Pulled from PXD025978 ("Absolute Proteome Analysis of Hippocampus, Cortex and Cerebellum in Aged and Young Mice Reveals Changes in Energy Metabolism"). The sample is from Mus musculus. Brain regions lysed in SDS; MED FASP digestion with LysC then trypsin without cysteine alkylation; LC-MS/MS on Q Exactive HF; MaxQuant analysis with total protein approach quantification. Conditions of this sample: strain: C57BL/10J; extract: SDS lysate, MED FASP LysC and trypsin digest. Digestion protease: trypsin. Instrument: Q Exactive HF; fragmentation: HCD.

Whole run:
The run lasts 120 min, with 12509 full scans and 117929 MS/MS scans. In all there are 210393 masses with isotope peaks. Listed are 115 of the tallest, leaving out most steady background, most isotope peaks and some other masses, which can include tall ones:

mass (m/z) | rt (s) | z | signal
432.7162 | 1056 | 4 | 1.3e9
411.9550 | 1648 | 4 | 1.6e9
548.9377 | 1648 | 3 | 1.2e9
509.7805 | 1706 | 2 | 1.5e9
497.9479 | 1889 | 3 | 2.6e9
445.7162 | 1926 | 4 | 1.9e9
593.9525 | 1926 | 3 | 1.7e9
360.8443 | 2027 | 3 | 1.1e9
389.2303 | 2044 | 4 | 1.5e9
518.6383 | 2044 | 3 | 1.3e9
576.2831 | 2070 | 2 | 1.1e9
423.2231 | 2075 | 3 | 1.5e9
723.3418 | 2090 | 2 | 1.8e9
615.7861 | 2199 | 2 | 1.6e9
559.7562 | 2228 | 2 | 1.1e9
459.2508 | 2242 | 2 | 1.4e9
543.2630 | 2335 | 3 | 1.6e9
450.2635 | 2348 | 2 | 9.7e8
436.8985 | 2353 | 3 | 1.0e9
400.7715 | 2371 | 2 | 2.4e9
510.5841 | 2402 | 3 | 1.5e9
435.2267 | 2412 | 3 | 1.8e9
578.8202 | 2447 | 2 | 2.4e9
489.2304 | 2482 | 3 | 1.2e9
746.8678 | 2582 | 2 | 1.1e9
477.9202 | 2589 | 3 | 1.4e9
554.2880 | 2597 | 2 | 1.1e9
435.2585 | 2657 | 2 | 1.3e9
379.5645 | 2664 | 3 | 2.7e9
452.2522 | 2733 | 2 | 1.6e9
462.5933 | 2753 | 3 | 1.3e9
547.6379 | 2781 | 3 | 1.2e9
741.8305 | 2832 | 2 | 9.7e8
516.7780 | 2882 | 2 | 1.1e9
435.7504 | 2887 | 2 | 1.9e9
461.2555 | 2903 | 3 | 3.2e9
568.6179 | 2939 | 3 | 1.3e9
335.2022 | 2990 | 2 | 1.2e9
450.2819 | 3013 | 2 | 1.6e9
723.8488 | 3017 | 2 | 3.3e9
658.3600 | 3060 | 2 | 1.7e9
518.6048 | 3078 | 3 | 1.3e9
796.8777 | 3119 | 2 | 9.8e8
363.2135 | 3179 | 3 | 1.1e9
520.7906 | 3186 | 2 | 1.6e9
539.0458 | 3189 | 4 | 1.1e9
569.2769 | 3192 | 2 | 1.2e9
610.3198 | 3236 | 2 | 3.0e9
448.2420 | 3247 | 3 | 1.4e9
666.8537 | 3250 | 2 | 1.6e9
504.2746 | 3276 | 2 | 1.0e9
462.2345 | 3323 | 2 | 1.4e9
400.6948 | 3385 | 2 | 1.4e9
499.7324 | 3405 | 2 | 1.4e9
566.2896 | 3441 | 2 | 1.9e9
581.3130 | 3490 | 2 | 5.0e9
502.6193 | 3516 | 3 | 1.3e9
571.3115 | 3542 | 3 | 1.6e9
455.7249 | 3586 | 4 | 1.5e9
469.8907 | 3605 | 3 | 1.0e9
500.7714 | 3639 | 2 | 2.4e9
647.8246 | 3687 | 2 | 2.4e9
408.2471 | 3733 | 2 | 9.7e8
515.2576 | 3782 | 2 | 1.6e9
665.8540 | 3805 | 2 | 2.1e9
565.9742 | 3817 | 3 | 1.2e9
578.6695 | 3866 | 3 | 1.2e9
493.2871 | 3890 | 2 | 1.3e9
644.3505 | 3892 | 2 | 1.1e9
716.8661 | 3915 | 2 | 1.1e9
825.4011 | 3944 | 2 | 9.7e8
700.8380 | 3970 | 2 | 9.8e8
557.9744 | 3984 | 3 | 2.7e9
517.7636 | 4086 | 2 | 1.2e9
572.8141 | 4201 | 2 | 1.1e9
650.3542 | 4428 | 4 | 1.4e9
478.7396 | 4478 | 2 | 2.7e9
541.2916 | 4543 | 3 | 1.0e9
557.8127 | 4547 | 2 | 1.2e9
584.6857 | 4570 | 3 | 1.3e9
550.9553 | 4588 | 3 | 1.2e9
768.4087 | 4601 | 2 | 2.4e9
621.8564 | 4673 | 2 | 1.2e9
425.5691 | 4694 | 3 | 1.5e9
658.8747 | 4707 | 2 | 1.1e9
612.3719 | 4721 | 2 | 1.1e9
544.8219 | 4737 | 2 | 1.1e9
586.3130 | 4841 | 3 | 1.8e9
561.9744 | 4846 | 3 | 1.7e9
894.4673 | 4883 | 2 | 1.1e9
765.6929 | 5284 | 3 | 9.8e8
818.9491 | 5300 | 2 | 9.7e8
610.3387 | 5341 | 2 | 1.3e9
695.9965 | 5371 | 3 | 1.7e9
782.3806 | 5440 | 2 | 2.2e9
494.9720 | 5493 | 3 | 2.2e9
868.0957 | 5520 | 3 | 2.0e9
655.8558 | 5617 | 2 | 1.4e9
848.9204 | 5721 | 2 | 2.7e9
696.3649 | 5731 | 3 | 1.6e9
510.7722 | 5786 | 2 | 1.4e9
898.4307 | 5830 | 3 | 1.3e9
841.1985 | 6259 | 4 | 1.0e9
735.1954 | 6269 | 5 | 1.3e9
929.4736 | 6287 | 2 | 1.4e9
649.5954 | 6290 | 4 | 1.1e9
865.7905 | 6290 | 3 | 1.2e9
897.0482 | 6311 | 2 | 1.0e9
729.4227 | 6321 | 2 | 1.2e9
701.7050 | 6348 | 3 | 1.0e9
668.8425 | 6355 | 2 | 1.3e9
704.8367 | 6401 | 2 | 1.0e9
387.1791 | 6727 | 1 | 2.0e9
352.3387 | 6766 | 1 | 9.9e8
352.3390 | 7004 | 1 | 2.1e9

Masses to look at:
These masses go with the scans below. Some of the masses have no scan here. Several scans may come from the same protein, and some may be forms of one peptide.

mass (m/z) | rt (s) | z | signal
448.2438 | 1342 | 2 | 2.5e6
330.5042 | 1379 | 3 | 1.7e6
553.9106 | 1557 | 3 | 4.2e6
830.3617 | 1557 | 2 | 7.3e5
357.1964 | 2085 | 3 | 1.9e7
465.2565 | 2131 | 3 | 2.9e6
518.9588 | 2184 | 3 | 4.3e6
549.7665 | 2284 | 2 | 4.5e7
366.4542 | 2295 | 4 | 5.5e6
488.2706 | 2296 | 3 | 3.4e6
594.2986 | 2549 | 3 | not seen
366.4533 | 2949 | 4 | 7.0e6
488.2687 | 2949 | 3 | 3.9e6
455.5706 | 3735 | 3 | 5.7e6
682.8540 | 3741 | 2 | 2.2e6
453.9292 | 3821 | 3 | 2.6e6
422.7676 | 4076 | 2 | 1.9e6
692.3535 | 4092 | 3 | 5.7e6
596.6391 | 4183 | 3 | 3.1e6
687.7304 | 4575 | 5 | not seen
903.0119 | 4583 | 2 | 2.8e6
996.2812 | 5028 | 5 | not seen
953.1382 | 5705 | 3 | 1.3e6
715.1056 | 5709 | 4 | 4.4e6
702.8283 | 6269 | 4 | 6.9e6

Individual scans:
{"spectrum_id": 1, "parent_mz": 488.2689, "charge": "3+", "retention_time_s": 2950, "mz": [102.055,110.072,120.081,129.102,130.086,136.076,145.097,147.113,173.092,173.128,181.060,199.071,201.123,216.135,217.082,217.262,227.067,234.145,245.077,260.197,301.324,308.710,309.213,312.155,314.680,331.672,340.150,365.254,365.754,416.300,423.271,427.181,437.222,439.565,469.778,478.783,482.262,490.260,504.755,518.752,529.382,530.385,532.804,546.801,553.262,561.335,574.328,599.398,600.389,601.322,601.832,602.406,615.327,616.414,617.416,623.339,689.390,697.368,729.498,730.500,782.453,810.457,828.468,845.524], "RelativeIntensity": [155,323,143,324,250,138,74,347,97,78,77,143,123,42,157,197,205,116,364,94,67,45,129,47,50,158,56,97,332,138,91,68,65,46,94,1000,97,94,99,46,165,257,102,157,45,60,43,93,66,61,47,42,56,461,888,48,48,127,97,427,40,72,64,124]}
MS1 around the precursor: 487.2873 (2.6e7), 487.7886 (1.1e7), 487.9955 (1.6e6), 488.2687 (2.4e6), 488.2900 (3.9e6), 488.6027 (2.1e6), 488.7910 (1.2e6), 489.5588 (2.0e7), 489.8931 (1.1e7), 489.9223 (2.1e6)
Marked peaks:
* 147.11 = y1
* 129.10 = y1-18
* 110.07 = H immonium
* 130.09 = y1-17
* 331.67 = b5^2
* 546.80 = b9^2
* 120.08 = F immonium
* 234.15 = y2
* 482.26 = p-18^3
* 490.26 = b8^2
* 615.33 = b10^2
* 216.14 = y2-18
ID: RRFSDFLGLHSK
Est. probability: 0.90
Also possible: -

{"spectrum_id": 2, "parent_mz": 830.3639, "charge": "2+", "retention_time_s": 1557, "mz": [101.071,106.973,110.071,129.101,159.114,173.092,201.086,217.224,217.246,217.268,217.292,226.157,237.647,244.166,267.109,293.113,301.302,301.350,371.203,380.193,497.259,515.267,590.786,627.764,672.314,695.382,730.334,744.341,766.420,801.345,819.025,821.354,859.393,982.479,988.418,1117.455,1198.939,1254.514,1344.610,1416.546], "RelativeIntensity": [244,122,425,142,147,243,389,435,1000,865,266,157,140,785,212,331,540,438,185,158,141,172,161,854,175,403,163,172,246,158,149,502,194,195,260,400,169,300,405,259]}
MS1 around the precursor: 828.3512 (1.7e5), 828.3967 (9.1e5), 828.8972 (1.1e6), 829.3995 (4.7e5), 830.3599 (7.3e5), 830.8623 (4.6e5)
Marked peaks:
* 627.76 = y11^2
* 244.17 = y2
* 821.35 = p-18^2
* 110.07 = H immonium
* 1117.46 = y10
* 293.11 = b2
* 1254.51 = y11
* 988.42 = y9
* 1416.55 = b12
* 101.07 = Q immonium
* 859.39 = y8
* 744.34 = y7
* 380.19 = internal LHE
* 801.35 = b6
* 129.10 = y1-18
ID: EYLHEEDGEEGQPK
Est. probability: 0.99
Also possible: -

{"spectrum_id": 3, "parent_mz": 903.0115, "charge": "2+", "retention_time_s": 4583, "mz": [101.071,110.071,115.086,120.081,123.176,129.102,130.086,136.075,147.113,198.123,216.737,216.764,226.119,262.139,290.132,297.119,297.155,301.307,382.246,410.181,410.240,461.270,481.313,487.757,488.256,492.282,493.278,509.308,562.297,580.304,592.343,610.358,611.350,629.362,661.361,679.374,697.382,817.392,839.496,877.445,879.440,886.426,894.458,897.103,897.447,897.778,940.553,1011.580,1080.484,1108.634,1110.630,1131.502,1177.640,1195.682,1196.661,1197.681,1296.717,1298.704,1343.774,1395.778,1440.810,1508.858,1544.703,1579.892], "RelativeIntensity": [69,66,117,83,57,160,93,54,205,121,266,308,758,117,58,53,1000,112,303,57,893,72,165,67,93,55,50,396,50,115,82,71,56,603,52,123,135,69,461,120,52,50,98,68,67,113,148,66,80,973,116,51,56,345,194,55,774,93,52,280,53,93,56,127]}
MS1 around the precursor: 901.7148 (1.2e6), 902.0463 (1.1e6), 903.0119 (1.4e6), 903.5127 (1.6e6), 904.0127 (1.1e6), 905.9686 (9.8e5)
Marked peaks:
* 297.16 = b3
* 1108.63 = y12
* 410.24 = b4
* 1296.72 = y14
* 226.12 = b2
* 629.36 = y7
* 839.50 = y9
* 509.31 = b5
* 1195.68 = y13
* 382.25 = a4
* 1395.78 = y15
* 147.11 = y1
* 481.31 = a5
* 129.10 = y1-18
* 940.55 = y10
* 697.38 = b7
* 1579.89 = y17
* 679.37 = b7-18
* 198.12 = a2
* 130.09 = y1-17
* 1508.86 = y16
* 592.34 = b6-18
* 461.27 = y5
* 610.36 = b6
* 101.07 = Q immonium
* 1011.58 = y11
* 611.35 = y7-18
* 492.28 = b5-17
ID: PQALVTSPATPLPAGSGIK
Est. probability: 0.99
Also possible: -

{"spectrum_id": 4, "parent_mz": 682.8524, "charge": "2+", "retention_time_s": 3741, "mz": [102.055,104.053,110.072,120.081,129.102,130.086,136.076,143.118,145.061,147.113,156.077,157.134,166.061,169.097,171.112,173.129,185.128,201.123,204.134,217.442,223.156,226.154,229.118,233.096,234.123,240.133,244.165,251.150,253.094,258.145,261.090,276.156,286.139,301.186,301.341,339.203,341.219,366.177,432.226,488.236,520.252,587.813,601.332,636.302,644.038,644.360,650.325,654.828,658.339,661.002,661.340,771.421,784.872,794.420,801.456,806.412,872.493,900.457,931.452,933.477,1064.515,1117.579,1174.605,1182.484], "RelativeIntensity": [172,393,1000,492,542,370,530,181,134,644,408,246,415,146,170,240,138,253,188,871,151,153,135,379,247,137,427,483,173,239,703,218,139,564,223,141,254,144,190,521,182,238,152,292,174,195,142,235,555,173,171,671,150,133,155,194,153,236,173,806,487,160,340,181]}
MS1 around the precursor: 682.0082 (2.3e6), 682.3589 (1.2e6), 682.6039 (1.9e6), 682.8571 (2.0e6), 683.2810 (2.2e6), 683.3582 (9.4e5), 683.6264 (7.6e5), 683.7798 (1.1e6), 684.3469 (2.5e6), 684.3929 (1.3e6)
Marked peaks:
* 933.48 = b9
* 147.11 = y1
* 301.19 = y3
* 129.10 = y1-18
* 120.08 = F immonium
* 1064.52 = b10
* 104.05 = M immonium
* 130.09 = y1-17
* 258.15 = b3
* 432.23 = y4
* 204.13 = y2
* 240.13 = b3-18
* 145.06 = b2
ID: SGLSVRFADMPGK
Est. probability: 0.90
Also possible: KIRDQYEMPGK, probability 0.05
More than one sequence is compatible with the scan.

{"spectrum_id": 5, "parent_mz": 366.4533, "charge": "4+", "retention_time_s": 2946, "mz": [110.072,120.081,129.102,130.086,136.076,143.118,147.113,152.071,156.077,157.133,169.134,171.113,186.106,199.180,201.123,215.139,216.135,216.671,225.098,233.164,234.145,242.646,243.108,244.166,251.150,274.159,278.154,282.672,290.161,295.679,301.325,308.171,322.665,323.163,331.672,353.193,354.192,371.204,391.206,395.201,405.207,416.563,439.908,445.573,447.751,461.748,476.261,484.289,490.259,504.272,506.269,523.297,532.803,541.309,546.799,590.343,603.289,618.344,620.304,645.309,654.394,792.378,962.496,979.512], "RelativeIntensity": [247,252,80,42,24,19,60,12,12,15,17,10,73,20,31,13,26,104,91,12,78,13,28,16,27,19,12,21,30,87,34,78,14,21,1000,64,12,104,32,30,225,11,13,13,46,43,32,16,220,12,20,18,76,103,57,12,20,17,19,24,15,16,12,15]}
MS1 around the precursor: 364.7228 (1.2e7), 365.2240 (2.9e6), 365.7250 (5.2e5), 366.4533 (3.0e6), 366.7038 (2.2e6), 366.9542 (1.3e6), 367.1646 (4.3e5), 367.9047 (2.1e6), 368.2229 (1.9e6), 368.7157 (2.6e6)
Same neutral mass as scan 1, at another charge and at about the same time. Shared peaks include scan 1's b5^2, b8^2, b9^2, y1 and y2.
Marked peaks:
* 331.67 = b5^2
* 120.08 = F immonium
* 110.07 = H immonium
* 405.21 = b6^2
* 490.26 = b8^2
* 371.20 = y3
* 541.31 = y5
* 225.10 = internal HS
* 129.10 = y1-18
* 308.17 = b7^3
* 234.15 = y2
* 186.11 = y3^2
* 353.19 = y3-18
* 147.11 = y1
* 546.80 = b9^2
* 461.75 = b7^2
* 130.09 = y1-17
* 391.21 = internal RFS
* 395.20 = internal GLHS
* 251.15 = internal LH
* 216.14 = y2-18
* 645.31 = b5-17
* 323.16 = b5-17^2
* 274.16 = b4^2
* 143.12 = internal LG-28
* 523.30 = y5-18
* 484.29 = y4
* 792.38 = b6-17
* 654.39 = y6
* 979.51 = b8
* 322.67 = b5-18^2
* 242.65 = y4^2
* 171.11 = internal LG
ID: RRFSDFLGLHSK
Est. probability: 0.99
Also possible: -

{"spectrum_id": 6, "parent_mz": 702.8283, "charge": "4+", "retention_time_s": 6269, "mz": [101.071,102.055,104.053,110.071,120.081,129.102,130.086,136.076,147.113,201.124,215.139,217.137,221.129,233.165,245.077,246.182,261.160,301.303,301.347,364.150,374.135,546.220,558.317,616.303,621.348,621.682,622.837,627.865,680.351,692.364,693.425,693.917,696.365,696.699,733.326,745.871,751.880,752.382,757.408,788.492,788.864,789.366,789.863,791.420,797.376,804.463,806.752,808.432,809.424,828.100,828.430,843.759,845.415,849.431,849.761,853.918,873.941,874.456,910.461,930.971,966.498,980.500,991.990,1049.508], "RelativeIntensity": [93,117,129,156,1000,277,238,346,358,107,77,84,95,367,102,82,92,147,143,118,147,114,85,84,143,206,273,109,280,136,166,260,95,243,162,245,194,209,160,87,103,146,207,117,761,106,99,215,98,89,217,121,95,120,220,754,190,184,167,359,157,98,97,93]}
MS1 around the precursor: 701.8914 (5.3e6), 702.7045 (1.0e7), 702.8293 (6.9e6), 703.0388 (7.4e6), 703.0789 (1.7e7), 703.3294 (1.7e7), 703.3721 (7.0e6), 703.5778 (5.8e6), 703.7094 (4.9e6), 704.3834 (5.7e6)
Marked peaks:
* 120.08 = F immonium
* 797.38 = y13^2
* 853.92 = y14^2
* 147.11 = y1
* 136.08 = Y immonium
* 680.35 = y11^2
* 129.10 = y1-18
* 622.84 = y10^2
* 745.87 = y12^2
* 130.09 = y1-17
* 789.86 = y13-17^2 13C2
* 910.46 = y15^2
* 374.14 = b3-18
* 789.37 = y13-17^2 13C
* 104.05 = M immonium
* 364.15 = a3
* 102.06 = a1
* 546.22 = b5-18
* 788.86 = y13-17^2
* 245.08 = b2
* 991.99 = y16^2
* 1049.51 = y17^2
* 558.32 = y9^2
ID: EDFATFDYILCMDESNLRDLNRK
Est. probability: 0.99
Also possible: -

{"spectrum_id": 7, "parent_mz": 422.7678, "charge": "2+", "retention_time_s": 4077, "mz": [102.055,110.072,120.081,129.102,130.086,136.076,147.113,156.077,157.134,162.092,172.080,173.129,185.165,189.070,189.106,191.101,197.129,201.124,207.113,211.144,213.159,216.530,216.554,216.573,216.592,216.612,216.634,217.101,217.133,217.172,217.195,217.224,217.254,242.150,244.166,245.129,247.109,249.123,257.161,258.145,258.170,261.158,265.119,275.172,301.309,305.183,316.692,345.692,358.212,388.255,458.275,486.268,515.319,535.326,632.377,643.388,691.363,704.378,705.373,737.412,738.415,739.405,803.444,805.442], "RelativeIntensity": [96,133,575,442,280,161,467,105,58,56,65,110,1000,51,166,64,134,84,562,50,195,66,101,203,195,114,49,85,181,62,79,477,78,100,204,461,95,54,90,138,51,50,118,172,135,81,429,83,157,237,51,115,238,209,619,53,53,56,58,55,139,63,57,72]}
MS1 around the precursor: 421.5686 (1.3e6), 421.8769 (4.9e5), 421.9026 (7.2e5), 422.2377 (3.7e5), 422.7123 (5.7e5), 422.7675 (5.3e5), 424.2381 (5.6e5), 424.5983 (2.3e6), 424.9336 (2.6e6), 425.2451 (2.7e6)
Marked peaks:
* 185.17 = a2
* 632.38 = y5
* 120.08 = F immonium
* 147.11 = y1
* 129.10 = y1-18
* 316.69 = y5^2
* 130.09 = y1-17
* 388.26 = y3
* 535.33 = y4
* 213.16 = b2
* 275.17 = y2
* 358.21 = internal PFL
* 258.15 = y2-17
* 486.27 = internal PFLQ
* 257.16 = y2-18
ID: LVPFLQK
Est. probability: 0.95
Also possible: -

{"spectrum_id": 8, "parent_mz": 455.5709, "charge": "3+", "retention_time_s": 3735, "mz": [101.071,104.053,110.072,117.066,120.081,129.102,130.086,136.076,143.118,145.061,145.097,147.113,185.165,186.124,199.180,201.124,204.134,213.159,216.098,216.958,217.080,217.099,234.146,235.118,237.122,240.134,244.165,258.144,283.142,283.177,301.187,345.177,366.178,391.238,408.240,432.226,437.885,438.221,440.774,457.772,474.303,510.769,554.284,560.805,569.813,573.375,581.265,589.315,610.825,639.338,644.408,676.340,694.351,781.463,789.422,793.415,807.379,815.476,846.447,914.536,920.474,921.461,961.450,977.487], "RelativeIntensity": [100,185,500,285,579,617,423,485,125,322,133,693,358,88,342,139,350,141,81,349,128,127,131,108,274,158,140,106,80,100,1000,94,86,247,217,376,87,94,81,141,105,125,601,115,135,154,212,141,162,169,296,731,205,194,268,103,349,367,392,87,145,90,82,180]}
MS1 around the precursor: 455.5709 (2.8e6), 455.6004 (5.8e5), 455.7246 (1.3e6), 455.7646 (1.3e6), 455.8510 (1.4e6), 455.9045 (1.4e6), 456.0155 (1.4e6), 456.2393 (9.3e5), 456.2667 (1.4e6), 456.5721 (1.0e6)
Same neutral mass as scan 4, in a different charge state and at about the same time. Recurring here: that scan's b2, b3, y1, y2, y3 and y4.
Marked peaks:
* 301.19 = y3
* 147.11 = y1
* 129.10 = y1-18
* 554.28 = y10^2
* 120.08 = F immonium
* 130.09 = y1-17
* 432.23 = y4
* 204.13 = y2
* 145.06 = b2
* 117.07 = a2
* 104.05 = M immonium
* 639.34 = y12^2
* 610.83 = y11^2
* 240.13 = b3-18
* 510.77 = y9^2
* 258.14 = b3
* 283.18 = y3-18
* 345.18 = b4
* 921.46 = y8
* 186.12 = y2-18
ID: SGLSVRFADMPGK
Est. probability: 0.99
Also possible: -
Further peaks fit a co-eluting peptide: SQIHDIVLVGGSTRIPK (4+, m/z 455.76): b2 216.10, y2 244.17, b5 581.27, b6 694.35, b7 793.42, y8 815.48, y9 914.54

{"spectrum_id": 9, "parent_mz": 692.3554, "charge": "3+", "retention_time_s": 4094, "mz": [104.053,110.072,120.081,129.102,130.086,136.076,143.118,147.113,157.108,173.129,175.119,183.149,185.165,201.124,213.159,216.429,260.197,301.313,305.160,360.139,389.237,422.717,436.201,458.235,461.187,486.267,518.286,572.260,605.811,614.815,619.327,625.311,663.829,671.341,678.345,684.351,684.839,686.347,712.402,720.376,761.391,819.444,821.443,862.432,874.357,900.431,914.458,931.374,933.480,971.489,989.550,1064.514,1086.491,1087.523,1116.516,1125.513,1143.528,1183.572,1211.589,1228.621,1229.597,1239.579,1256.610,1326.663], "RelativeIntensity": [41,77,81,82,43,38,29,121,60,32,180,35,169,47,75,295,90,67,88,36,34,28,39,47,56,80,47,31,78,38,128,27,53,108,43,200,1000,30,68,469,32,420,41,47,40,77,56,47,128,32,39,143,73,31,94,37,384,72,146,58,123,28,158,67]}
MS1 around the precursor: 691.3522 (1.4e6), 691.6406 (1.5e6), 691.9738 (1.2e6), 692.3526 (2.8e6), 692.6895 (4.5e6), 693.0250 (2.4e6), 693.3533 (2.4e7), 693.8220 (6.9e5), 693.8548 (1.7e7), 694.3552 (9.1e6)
Marked peaks:
* 720.38 = y6
* 819.44 = y7
* 1143.53 = b11
* 185.17 = a2
* 1256.61 = b12
* 619.33 = y5
* 147.11 = y1
* 260.20 = y2
* 129.10 = y1-18
* 486.27 = y9-18^2
* 213.16 = b2
* 1086.49 = b10
* 712.40 = b6
* 1228.62 = a12
* 461.19 = internal TTEE
* 914.46 = b8
* 518.29 = y4
* 130.09 = y1-17
* 678.35 = b13^2
* 989.55 = y9
* 1125.51 = b11-18
* 360.14 = internal TEE
* 389.24 = y3
* 971.49 = b9
* 572.26 = b11^2
* 686.35 = p-18^3
* 1239.58 = b12-17
ID: IVDRIDSDGDGLVTTEELK
Est. probability: 0.99
Also possible: -
Further peaks fit a co-eluting peptide: RISEQFTAMFR (2+, m/z 693.35): y1 175.12, y5 625.31, b6 761.39, b8 933.48, b9 1064.51, y9 1116.52, b10 1211.59, y10 1229.60

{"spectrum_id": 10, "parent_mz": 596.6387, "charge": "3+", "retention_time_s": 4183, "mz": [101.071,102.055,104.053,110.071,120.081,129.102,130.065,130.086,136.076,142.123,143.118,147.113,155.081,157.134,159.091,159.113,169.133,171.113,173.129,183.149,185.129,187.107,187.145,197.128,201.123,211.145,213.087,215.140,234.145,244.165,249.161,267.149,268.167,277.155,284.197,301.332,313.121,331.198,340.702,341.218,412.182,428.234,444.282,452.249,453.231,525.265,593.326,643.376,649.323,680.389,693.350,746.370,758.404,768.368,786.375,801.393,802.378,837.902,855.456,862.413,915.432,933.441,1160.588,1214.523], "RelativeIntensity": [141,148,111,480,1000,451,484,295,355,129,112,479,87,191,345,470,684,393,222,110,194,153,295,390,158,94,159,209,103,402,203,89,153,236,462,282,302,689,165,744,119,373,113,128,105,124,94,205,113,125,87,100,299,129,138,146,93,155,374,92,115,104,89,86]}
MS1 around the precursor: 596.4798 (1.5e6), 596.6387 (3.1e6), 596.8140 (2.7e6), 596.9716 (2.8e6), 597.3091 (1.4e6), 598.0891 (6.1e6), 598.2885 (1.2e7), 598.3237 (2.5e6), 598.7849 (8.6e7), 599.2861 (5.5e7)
Marked peaks:
* 120.08 = F immonium
* 331.20 = y3
* 110.07 = H immonium
* 147.11 = y1
* 129.10 = y1-18
* 197.13 = b2-18
* 855.46 = y8
* 428.23 = y8^2
* 758.40 = y7
* 130.09 = y1-17
* 187.15 = a2
* 215.14 = b2
* 643.38 = y6
* 837.90 = y15^2
* 102.06 = E immonium
* 101.07 = Q immonium
* 786.38 = b7
* 768.37 = b7-18
* 525.27 = internal PDAQL
* 412.18 = internal PDAQ
* 915.43 = b8-18
* 444.28 = y4
* 649.32 = y12^2
* 933.44 = b8
* 234.15 = y2
* 1160.59 = y11
ID: LTEFHGTFPDAQLPSK
Est. probability: 0.99
Also possible: -

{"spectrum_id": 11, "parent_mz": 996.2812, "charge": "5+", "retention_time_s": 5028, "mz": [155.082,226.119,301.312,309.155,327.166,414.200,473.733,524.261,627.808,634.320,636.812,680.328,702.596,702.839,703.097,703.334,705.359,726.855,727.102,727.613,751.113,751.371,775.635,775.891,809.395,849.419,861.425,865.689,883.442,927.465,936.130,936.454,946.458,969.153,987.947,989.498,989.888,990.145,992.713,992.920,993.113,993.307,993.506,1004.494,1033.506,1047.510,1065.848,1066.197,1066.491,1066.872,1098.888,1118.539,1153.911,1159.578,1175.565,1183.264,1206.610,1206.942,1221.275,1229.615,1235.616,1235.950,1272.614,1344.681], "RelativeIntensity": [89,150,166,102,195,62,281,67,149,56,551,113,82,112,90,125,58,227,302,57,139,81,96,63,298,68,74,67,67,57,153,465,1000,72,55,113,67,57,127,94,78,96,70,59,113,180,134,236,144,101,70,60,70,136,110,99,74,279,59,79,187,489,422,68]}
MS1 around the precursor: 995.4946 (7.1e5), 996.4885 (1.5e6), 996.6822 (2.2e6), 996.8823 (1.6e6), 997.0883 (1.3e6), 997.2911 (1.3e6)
Marked peaks: no ion series assigned
ID: unidentified

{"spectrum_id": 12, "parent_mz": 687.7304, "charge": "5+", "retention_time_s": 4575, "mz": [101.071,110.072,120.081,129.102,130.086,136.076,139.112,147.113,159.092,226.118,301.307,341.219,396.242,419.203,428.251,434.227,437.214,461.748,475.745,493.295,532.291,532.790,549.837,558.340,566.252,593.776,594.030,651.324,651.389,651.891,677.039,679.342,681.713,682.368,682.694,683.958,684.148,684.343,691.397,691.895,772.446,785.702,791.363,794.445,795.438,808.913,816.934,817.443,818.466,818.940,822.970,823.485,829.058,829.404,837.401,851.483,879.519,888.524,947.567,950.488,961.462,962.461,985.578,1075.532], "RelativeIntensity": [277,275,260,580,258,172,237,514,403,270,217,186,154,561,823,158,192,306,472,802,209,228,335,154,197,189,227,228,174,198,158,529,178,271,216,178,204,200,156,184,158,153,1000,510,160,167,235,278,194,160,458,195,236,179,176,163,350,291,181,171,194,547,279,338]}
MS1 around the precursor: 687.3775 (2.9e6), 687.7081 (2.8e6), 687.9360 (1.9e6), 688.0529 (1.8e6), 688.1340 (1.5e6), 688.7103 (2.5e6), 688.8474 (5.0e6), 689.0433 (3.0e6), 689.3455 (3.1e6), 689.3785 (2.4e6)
Marked peaks:
* 791.36 = y20^3
* 129.10 = y1-18
* 419.20 = b6^2
* 147.11 = y1
* 475.75 = b7^2
* 159.09 = W immonium
* 101.07 = Q immonium
* 110.07 = H immonium
* 130.09 = y1-17
* 829.06 = y21^3
* 651.32 = b5
* 532.79 = b8^2 13C
* 532.29 = b8^2
* 684.34 = p-17^5
* 837.40 = b6
* 136.08 = Y immonium
* 950.49 = b7
* 808.91 = y14^2
ID: DEIRHWILPQDYDHAQAEARHLVYESDK
Est. probability: 0.60
Also possible: -
Further peaks fit a co-eluting peptide: LEGHELPADLPPHLIPPSK (3+, m/z 687.38): y4 428.25, b4 437.21, b6 679.34, b9 962.46, y9 985.58

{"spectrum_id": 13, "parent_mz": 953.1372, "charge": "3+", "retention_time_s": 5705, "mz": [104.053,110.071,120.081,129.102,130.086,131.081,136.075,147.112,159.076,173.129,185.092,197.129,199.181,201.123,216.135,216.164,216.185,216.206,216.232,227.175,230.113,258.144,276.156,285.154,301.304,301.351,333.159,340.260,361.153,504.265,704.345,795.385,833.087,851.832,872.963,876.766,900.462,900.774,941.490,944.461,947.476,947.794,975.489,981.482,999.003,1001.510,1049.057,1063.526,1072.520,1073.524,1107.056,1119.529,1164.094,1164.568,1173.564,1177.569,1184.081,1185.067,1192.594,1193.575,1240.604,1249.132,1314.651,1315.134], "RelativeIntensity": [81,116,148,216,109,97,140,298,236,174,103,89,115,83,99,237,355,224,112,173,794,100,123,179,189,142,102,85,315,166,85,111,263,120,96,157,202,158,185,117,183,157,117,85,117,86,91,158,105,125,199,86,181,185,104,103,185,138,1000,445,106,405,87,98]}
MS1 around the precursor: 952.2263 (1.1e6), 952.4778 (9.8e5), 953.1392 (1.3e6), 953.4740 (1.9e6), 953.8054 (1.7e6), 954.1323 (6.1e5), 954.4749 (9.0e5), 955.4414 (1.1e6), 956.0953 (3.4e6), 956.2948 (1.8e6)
Marked peaks:
* 1192.59 = y22^2
* 230.11 = b3
* 1249.13 = y23^2
* 361.15 = b4
* 147.11 = y1
* 159.08 = b2
* 129.10 = y1-18
* 1107.06 = y20^2
* 1184.08 = y22-17^2
* 285.15 = internal LGN
* 173.13 = internal LS-28
* 504.27 = y4
* 1063.53 = y19^2
* 876.77 = y24^3
* 276.16 = y2
* 999.00 = y18^2
* 110.07 = H immonium
* 130.09 = y1-17
* 1240.60 = y23-17^2
* 1177.57 = b23^2
* 333.16 = a4
* 258.14 = y2-18
* 131.08 = a2
* 872.96 = y16^2
* 1314.65 = y24^2
* 704.35 = y6
* 201.12 = internal LS
* 104.05 = M immonium
ID: SAAMLGNSEDHTALSRALSQLAEVEEK
Est. probability: 0.99
Also possible: -

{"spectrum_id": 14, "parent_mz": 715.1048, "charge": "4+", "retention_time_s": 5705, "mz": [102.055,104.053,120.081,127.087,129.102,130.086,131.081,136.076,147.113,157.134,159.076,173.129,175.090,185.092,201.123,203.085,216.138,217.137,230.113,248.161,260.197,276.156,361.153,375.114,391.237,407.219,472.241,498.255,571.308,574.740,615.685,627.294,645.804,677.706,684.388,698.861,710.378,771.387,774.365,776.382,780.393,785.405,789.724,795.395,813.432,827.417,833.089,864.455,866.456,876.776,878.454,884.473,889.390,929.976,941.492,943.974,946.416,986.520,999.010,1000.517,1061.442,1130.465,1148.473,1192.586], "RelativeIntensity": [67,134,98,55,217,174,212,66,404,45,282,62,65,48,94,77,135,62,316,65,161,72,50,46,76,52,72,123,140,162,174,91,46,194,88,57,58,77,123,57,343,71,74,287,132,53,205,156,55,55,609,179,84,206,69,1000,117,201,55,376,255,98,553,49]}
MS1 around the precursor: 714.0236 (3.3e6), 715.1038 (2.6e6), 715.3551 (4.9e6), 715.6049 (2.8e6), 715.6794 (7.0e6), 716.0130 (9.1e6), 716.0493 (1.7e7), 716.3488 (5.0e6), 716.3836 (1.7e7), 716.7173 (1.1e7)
Same neutral mass as scan 13, at another charge and at about the same time. Shared peaks include scan 13's b2, b3, b4, y1, y2, y18^2, y22^2 and y24^3.
Marked peaks:
* 147.11 = y1
* 230.11 = b3
* 795.40 = y22^3
* 159.08 = b2
* 129.10 = y1-18
* 131.08 = a2
* 833.09 = y23^3
* 130.09 = y1-17
* 864.46 = y16-17^2
* 104.05 = M immonium
* 627.29 = b7-18
* 276.16 = y2
* 102.06 = E immonium
* 776.38 = y21^3
* 876.78 = y24^3
* 999.01 = y18^2
* 361.15 = b4
* 1192.59 = y22^2
ID: SAAMLGNSEDHTALSRALSQLAEVEEK
Est. probability: 0.90
Also possible: -
Further peaks fit a co-eluting peptide: VTEQLIEAISNGDFESYTK (3+, m/z 715.35): b2 201.12, y2 248.16, y4 498.26, b5 571.31, b6 684.39, y6 774.37, b7 813.43, b8 884.47, y7 889.39, y8 946.42

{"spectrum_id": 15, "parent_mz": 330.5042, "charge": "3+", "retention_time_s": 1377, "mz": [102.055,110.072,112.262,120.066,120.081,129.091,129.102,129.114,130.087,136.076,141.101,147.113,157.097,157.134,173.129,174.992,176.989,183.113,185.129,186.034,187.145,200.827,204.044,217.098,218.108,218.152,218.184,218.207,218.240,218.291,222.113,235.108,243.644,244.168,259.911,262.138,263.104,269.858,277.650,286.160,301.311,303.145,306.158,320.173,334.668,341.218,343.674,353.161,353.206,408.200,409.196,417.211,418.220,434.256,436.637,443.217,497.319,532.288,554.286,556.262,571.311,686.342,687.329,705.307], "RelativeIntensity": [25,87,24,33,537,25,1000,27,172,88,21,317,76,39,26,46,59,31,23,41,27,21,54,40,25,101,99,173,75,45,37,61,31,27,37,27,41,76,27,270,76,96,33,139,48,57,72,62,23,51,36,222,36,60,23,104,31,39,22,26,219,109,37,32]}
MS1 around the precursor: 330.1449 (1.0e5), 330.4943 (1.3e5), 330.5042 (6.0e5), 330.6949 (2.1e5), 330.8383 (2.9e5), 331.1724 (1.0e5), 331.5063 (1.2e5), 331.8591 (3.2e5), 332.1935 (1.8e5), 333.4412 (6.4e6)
Marked peaks:
* 129.10 = a2
* 120.08 = F immonium
* 147.11 = y1
* 286.16 = y4^2
* 417.21 = y6^2
* 571.31 = y4
* 130.09 = y1-17
* 686.34 = y5
* 110.07 = H immonium
* 157.10 = b2
* 343.67 = y5^2
* 235.11 = internal FD-28
* 434.26 = y3
* 408.20 = y6-18^2
* 334.67 = y5-18^2
* 263.10 = internal FD
* 409.20 = internal DHR
* 129.11 = R immonium
* 277.65 = y4-17^2
* 556.26 = internal FDHR
* 554.29 = y4-17
ID: GVFDHRMK
Est. probability: 0.99
Also possible: -

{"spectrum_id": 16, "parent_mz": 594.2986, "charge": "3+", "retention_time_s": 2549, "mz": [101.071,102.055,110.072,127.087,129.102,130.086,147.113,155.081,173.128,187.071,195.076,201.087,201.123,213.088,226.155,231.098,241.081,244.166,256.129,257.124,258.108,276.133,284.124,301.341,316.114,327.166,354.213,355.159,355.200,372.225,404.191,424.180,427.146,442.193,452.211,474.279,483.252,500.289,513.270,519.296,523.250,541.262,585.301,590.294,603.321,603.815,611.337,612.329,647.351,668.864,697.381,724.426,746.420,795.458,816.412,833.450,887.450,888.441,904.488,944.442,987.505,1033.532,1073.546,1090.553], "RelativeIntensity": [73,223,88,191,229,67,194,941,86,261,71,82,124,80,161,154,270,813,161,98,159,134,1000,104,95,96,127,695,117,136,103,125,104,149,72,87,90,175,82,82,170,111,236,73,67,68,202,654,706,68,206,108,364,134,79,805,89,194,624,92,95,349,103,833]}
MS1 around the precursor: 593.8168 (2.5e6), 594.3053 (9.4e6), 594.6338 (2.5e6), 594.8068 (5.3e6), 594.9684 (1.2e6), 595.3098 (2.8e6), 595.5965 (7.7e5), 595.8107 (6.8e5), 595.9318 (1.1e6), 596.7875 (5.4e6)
Marked peaks:
* 612.33 = y11^2
* 241.08 = b2-18
* 129.10 = y1-18
* 102.06 = a1
* 697.38 = y13^2
* 611.34 = y5
* 147.11 = y1
* 231.10 = a2
* 795.46 = y7
* 724.43 = y6
* 427.15 = b4-18
* 110.07 = H immonium
* 474.28 = y4
* 519.30 = y9^2
* 603.82 = y11-17^2
* 668.86 = y12^2
* 603.32 = y11-18^2
* 130.09 = y1-17
ID: EEEGIGEELAIHNRGK
Est. probability: 0.99
Also possible: -

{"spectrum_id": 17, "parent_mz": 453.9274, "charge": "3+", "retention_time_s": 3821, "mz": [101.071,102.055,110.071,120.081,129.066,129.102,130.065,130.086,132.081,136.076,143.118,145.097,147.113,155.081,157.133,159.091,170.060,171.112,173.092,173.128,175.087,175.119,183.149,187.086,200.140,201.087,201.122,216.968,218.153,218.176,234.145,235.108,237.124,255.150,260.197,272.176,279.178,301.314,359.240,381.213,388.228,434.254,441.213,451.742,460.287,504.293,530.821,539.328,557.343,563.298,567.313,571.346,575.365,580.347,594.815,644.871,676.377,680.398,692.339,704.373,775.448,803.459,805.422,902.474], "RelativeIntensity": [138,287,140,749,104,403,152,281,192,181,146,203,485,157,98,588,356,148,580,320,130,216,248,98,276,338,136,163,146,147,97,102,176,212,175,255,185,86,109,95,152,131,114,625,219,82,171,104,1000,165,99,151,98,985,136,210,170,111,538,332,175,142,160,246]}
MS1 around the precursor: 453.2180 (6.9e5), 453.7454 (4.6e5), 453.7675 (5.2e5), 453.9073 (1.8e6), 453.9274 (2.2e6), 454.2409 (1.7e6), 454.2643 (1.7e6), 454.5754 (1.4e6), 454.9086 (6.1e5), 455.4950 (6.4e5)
Marked peaks:
* 557.34 = y5
* 580.35 = y10^2
* 120.08 = F immonium
* 173.09 = a2
* 201.09 = b2
* 704.37 = b6
* 102.06 = E immonium
* 460.29 = y4
* 175.12 = y1
* 644.87 = y11^2
* 279.18 = y5^2
* 530.82 = y9^2
* 676.38 = a6
* 571.35 = y10-18^2
* 359.24 = y3
* 539.33 = y5-18
* 504.29 = internal VTRF
ID: AEVTRFVPTALR
Est. probability: 0.99
Also possible: -
Further peaks fit a co-eluting peptide: WLGTPIEEMRK (3+, m/z 453.91): y1 147.11, y3 434.25, y4 563.30, y5 692.34, y6 805.42, y7 902.47

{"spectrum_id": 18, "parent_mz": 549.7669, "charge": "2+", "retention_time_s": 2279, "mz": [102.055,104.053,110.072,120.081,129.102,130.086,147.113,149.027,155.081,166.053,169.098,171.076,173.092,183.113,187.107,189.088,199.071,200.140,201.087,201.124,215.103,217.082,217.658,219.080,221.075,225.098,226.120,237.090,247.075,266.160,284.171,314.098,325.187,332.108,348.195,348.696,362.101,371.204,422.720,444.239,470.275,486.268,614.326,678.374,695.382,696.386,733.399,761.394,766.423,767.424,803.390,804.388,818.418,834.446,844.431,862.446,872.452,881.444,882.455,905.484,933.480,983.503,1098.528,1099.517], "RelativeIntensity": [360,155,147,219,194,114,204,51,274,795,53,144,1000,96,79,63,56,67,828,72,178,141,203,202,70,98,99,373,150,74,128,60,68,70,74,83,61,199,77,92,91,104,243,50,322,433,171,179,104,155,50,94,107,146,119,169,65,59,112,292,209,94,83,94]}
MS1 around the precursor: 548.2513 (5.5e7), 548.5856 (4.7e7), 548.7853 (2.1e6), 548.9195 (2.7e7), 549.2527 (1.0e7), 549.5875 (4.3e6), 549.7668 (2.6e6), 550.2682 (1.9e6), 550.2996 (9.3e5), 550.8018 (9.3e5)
Marked peaks: no ion series assigned
ID: none found

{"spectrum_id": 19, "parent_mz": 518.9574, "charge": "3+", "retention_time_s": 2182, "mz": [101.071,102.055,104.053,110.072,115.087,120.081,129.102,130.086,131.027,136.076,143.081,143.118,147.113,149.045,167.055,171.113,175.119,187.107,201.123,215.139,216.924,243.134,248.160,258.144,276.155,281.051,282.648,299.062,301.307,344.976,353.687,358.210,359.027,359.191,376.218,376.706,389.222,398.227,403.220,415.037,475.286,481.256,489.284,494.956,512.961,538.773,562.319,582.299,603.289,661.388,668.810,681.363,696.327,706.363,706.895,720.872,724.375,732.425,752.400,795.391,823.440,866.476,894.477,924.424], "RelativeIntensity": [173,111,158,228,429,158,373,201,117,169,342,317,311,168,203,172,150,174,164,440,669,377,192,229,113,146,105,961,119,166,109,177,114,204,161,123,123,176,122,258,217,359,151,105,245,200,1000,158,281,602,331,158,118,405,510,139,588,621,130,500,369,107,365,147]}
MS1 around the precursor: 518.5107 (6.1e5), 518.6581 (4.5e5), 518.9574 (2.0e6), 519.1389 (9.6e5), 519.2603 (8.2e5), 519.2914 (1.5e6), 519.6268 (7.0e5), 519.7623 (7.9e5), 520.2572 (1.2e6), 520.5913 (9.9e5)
Marked peaks:
* 562.32 = y5
* 732.43 = y7
* 661.39 = y6
* 724.38 = b8
* 706.90 = y14^2
* 115.09 = a2
* 706.36 = b8-18
* 129.10 = y1-18
* 823.44 = b9
* 894.48 = b10
* 143.08 = b2
* 143.12 = internal VA-28
* 147.11 = y1
* 258.14 = internal SVA
* 475.29 = y4
* 359.19 = y3-17
* 130.09 = y1-17
* 248.16 = y2
* 358.21 = y3-18
* 187.11 = internal SV
* 101.07 = Q immonium
* 171.11 = internal VA
* 376.22 = y3
* 582.30 = internal PRSGPS
* 403.22 = b9-18^2
* 353.69 = b8-18^2
ID: AAPRSGPSVAVSVQTK
Est. probability: 0.99
Also possible: -

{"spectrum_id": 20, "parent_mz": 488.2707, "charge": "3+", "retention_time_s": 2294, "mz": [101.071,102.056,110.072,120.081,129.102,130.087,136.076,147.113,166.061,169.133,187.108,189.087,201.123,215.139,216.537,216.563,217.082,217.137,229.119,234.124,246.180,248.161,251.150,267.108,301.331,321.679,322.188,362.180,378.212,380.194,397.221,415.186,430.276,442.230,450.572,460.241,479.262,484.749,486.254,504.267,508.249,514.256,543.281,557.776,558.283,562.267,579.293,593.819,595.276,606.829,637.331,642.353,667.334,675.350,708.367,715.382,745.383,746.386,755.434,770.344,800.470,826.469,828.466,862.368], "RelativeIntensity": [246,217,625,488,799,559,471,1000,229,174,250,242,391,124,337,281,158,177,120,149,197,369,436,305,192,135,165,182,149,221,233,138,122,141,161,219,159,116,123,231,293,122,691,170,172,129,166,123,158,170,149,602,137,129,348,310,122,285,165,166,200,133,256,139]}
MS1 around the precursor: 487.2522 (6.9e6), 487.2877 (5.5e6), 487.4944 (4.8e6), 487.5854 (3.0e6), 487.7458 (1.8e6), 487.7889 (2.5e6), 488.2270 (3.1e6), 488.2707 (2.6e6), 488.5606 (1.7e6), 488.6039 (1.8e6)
Marked peaks:
* 147.11 = y1
* 129.10 = y1-18
* 543.28 = y4
* 110.07 = H immonium
* 642.35 = y5
* 130.09 = y1-17
* 251.15 = b2
* 708.37 = b7
* 102.06 = E immonium
* 606.83 = y11^2
* 322.19 = b3
* 755.43 = y6
* 450.57 = y12^3
* 637.33 = b6
* 321.68 = y5^2
* 826.47 = y7
ID: LHASVEALVCHRK
Est. probability: 0.99
Also possible: -

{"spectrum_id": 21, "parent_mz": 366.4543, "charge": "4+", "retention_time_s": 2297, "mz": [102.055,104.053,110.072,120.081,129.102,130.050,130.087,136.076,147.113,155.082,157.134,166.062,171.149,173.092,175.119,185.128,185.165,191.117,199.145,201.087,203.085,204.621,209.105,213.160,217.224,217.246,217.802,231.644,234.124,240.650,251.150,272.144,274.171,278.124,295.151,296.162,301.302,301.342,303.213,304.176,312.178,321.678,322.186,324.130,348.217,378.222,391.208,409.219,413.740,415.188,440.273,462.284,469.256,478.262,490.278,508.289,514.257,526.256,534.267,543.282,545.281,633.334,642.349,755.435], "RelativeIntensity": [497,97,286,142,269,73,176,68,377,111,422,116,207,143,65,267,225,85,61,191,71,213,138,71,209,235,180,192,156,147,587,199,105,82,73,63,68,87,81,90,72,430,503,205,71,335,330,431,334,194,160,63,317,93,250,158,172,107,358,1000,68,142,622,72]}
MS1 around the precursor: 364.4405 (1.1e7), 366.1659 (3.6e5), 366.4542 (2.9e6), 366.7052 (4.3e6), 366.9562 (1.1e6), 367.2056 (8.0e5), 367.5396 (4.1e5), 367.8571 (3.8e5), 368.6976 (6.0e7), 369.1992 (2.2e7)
Same neutral mass as scan 20, at another charge and at about the same time. The peaks in common include scan 20's b2, b3, y1, y4, y5, y5^2 and y6.
Marked peaks:
* 543.28 = y4
* 642.35 = y5
* 251.15 = b2
* 322.19 = b3
* 102.06 = E immonium
* 409.22 = b4
* 321.68 = y5^2
* 157.13 = internal AL-28
* 147.11 = y1
* 378.22 = y6^2
* 413.74 = y7^2
* 391.21 = b4-18
* 469.26 = y8-18^2
* 110.07 = H immonium
* 129.10 = y1-18
* 185.13 = internal AL
* 490.28 = b5-18
* 185.17 = internal LV-28
* 272.14 = y4^2
* 201.09 = internal EA
* 130.09 = y1-17
* 440.27 = y3
* 508.29 = b5
* 173.09 = internal EA-28
* 209.11 = internal HA
* 526.26 = y4-17
* 478.26 = y8^2
* 304.18 = b3-18
* 303.21 = y2
* 755.44 = y6
* 213.16 = internal LV
* 203.09 = internal VC
ID: LHASVEALVCHRK
Est. probability: 0.99
Also possible: -

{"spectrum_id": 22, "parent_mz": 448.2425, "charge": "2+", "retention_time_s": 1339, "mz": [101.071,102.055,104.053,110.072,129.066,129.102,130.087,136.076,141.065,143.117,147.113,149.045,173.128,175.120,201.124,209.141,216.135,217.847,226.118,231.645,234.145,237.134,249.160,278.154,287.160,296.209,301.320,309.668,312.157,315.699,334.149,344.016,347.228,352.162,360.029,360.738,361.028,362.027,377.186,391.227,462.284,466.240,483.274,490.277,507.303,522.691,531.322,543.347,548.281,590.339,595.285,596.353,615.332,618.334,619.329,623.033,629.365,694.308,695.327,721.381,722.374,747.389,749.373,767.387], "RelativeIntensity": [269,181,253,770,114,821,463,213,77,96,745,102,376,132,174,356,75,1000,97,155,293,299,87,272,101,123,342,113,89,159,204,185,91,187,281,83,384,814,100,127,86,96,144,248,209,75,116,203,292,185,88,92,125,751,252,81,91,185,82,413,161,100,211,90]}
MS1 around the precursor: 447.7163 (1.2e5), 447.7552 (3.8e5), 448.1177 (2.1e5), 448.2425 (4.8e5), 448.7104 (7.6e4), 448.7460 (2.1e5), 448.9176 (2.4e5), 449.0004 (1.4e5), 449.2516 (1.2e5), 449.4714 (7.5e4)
Marked peaks: no ion series assigned
ID: unassigned

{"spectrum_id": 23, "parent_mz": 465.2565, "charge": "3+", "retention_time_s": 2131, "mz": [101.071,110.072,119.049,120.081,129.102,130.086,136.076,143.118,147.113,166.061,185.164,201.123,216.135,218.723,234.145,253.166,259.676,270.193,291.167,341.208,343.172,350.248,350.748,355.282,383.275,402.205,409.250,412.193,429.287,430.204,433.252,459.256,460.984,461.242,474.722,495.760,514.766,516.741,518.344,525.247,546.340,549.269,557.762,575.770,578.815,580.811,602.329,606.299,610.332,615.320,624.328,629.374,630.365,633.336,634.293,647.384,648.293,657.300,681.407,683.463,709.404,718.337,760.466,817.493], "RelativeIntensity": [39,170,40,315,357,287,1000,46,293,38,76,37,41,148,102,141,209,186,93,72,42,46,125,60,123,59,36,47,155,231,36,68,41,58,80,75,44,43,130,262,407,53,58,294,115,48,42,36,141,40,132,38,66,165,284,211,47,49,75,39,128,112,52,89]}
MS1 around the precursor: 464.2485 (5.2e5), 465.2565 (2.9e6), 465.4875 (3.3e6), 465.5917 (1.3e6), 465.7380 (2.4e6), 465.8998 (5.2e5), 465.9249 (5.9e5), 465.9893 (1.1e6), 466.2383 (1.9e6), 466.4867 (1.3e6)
Marked peaks:
* 129.10 = y1-18
* 120.08 = F immonium
* 147.11 = y1
* 130.09 = y1-17
* 634.29 = b6
* 430.20 = b4
* 647.38 = y6
* 624.33 = b12^2
* 234.15 = y2
* 291.17 = y3
* 817.49 = y8
* 495.76 = b9^2
* 459.26 = p-18^3
* 760.47 = y7
* 580.81 = b11^2
* 412.19 = b4-18
* 343.17 = b3
* 216.14 = y2-18
* 615.32 = b12-18^2
* 629.37 = y6-18
* 606.30 = a6
* 409.25 = y8^2
ID: RGESFGISRIGSK
Est. probability: 0.99
Also possible: -

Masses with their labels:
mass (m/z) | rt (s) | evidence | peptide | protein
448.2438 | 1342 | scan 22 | not assigned | -
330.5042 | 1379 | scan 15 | GVFDHRMK | Snx2
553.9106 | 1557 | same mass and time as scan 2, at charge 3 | EYLHEEDGEEGQPK | Hmgn5
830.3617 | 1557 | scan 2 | EYLHEEDGEEGQPK | Hmgn5
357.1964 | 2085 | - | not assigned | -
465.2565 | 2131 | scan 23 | RGESFGISRIGSK | Snx14
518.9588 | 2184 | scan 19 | AAPRSGPSVAVSVQTK | Wbp11
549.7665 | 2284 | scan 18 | not assigned | -
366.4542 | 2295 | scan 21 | LHASVEALVCHRK | Snx2
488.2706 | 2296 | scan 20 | LHASVEALVCHRK | Snx2
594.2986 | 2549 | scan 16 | EEEGIGEELAIHNRGK | Cfdp1
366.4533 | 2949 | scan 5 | RRFSDFLGLHSK | Snx2
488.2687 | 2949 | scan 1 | RRFSDFLGLHSK | Snx2
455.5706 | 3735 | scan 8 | SGLSVRFADMPGK | Wbp11
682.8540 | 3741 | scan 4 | SGLSVRFADMPGK | Wbp11
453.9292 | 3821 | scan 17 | AEVTRFVPTALR | Wbp11
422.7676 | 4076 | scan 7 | LVPFLQK | Snx14 (or a close relative)
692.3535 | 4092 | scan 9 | IVDRIDSDGDGLVTTEELK | Rcn1
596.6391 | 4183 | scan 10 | LTEFHGTFPDAQLPSK | Snx14
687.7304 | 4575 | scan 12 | DEIRHWILPQDYDHAQAEARHLVYESDK (uncertain) | Rcn1, if the peptide is right
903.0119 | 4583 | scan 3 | PQALVTSPATPLPAGSGIK | Cfdp1
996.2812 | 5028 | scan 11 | not assigned | -
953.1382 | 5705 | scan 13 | SAAMLGNSEDHTALSRALSQLAEVEEK | Snx2
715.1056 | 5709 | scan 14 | SAAMLGNSEDHTALSRALSQLAEVEEK | Snx2
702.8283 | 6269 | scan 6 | EDFATFDYILCMDESNLRDLNRK | Acp1

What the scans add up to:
- Scans 1, 5, 13, 14, 15, 20 and 21: 4 peptides of Sorting nexin-2 (Snx2, Q9CWK8). These scans cover residues 182-193, 323-335, 347-373 and 405-412 of its 519 residues.
- Scans 3 and 16: 2 peptides of Craniofacial development protein 1 (Cfdp1, O88271). These scans cover residues 197-215 and 249-264 of its 295 residues.
- Scans 4, 8, 17 and 19: 3 peptides of WW domain-binding protein 11 (Wbp11, Q923D5). These scans cover residues 304-316, 573-584 and 611-626 of its 641 residues.
- Scans 7, 10 and 23: 3 peptides of Sorting nexin-14 (Snx14, Q8BHY8). These scans cover residues 342-348, 515-527 and 645-660 of its 964 residues. 1 of the peptides could also come from a close relative.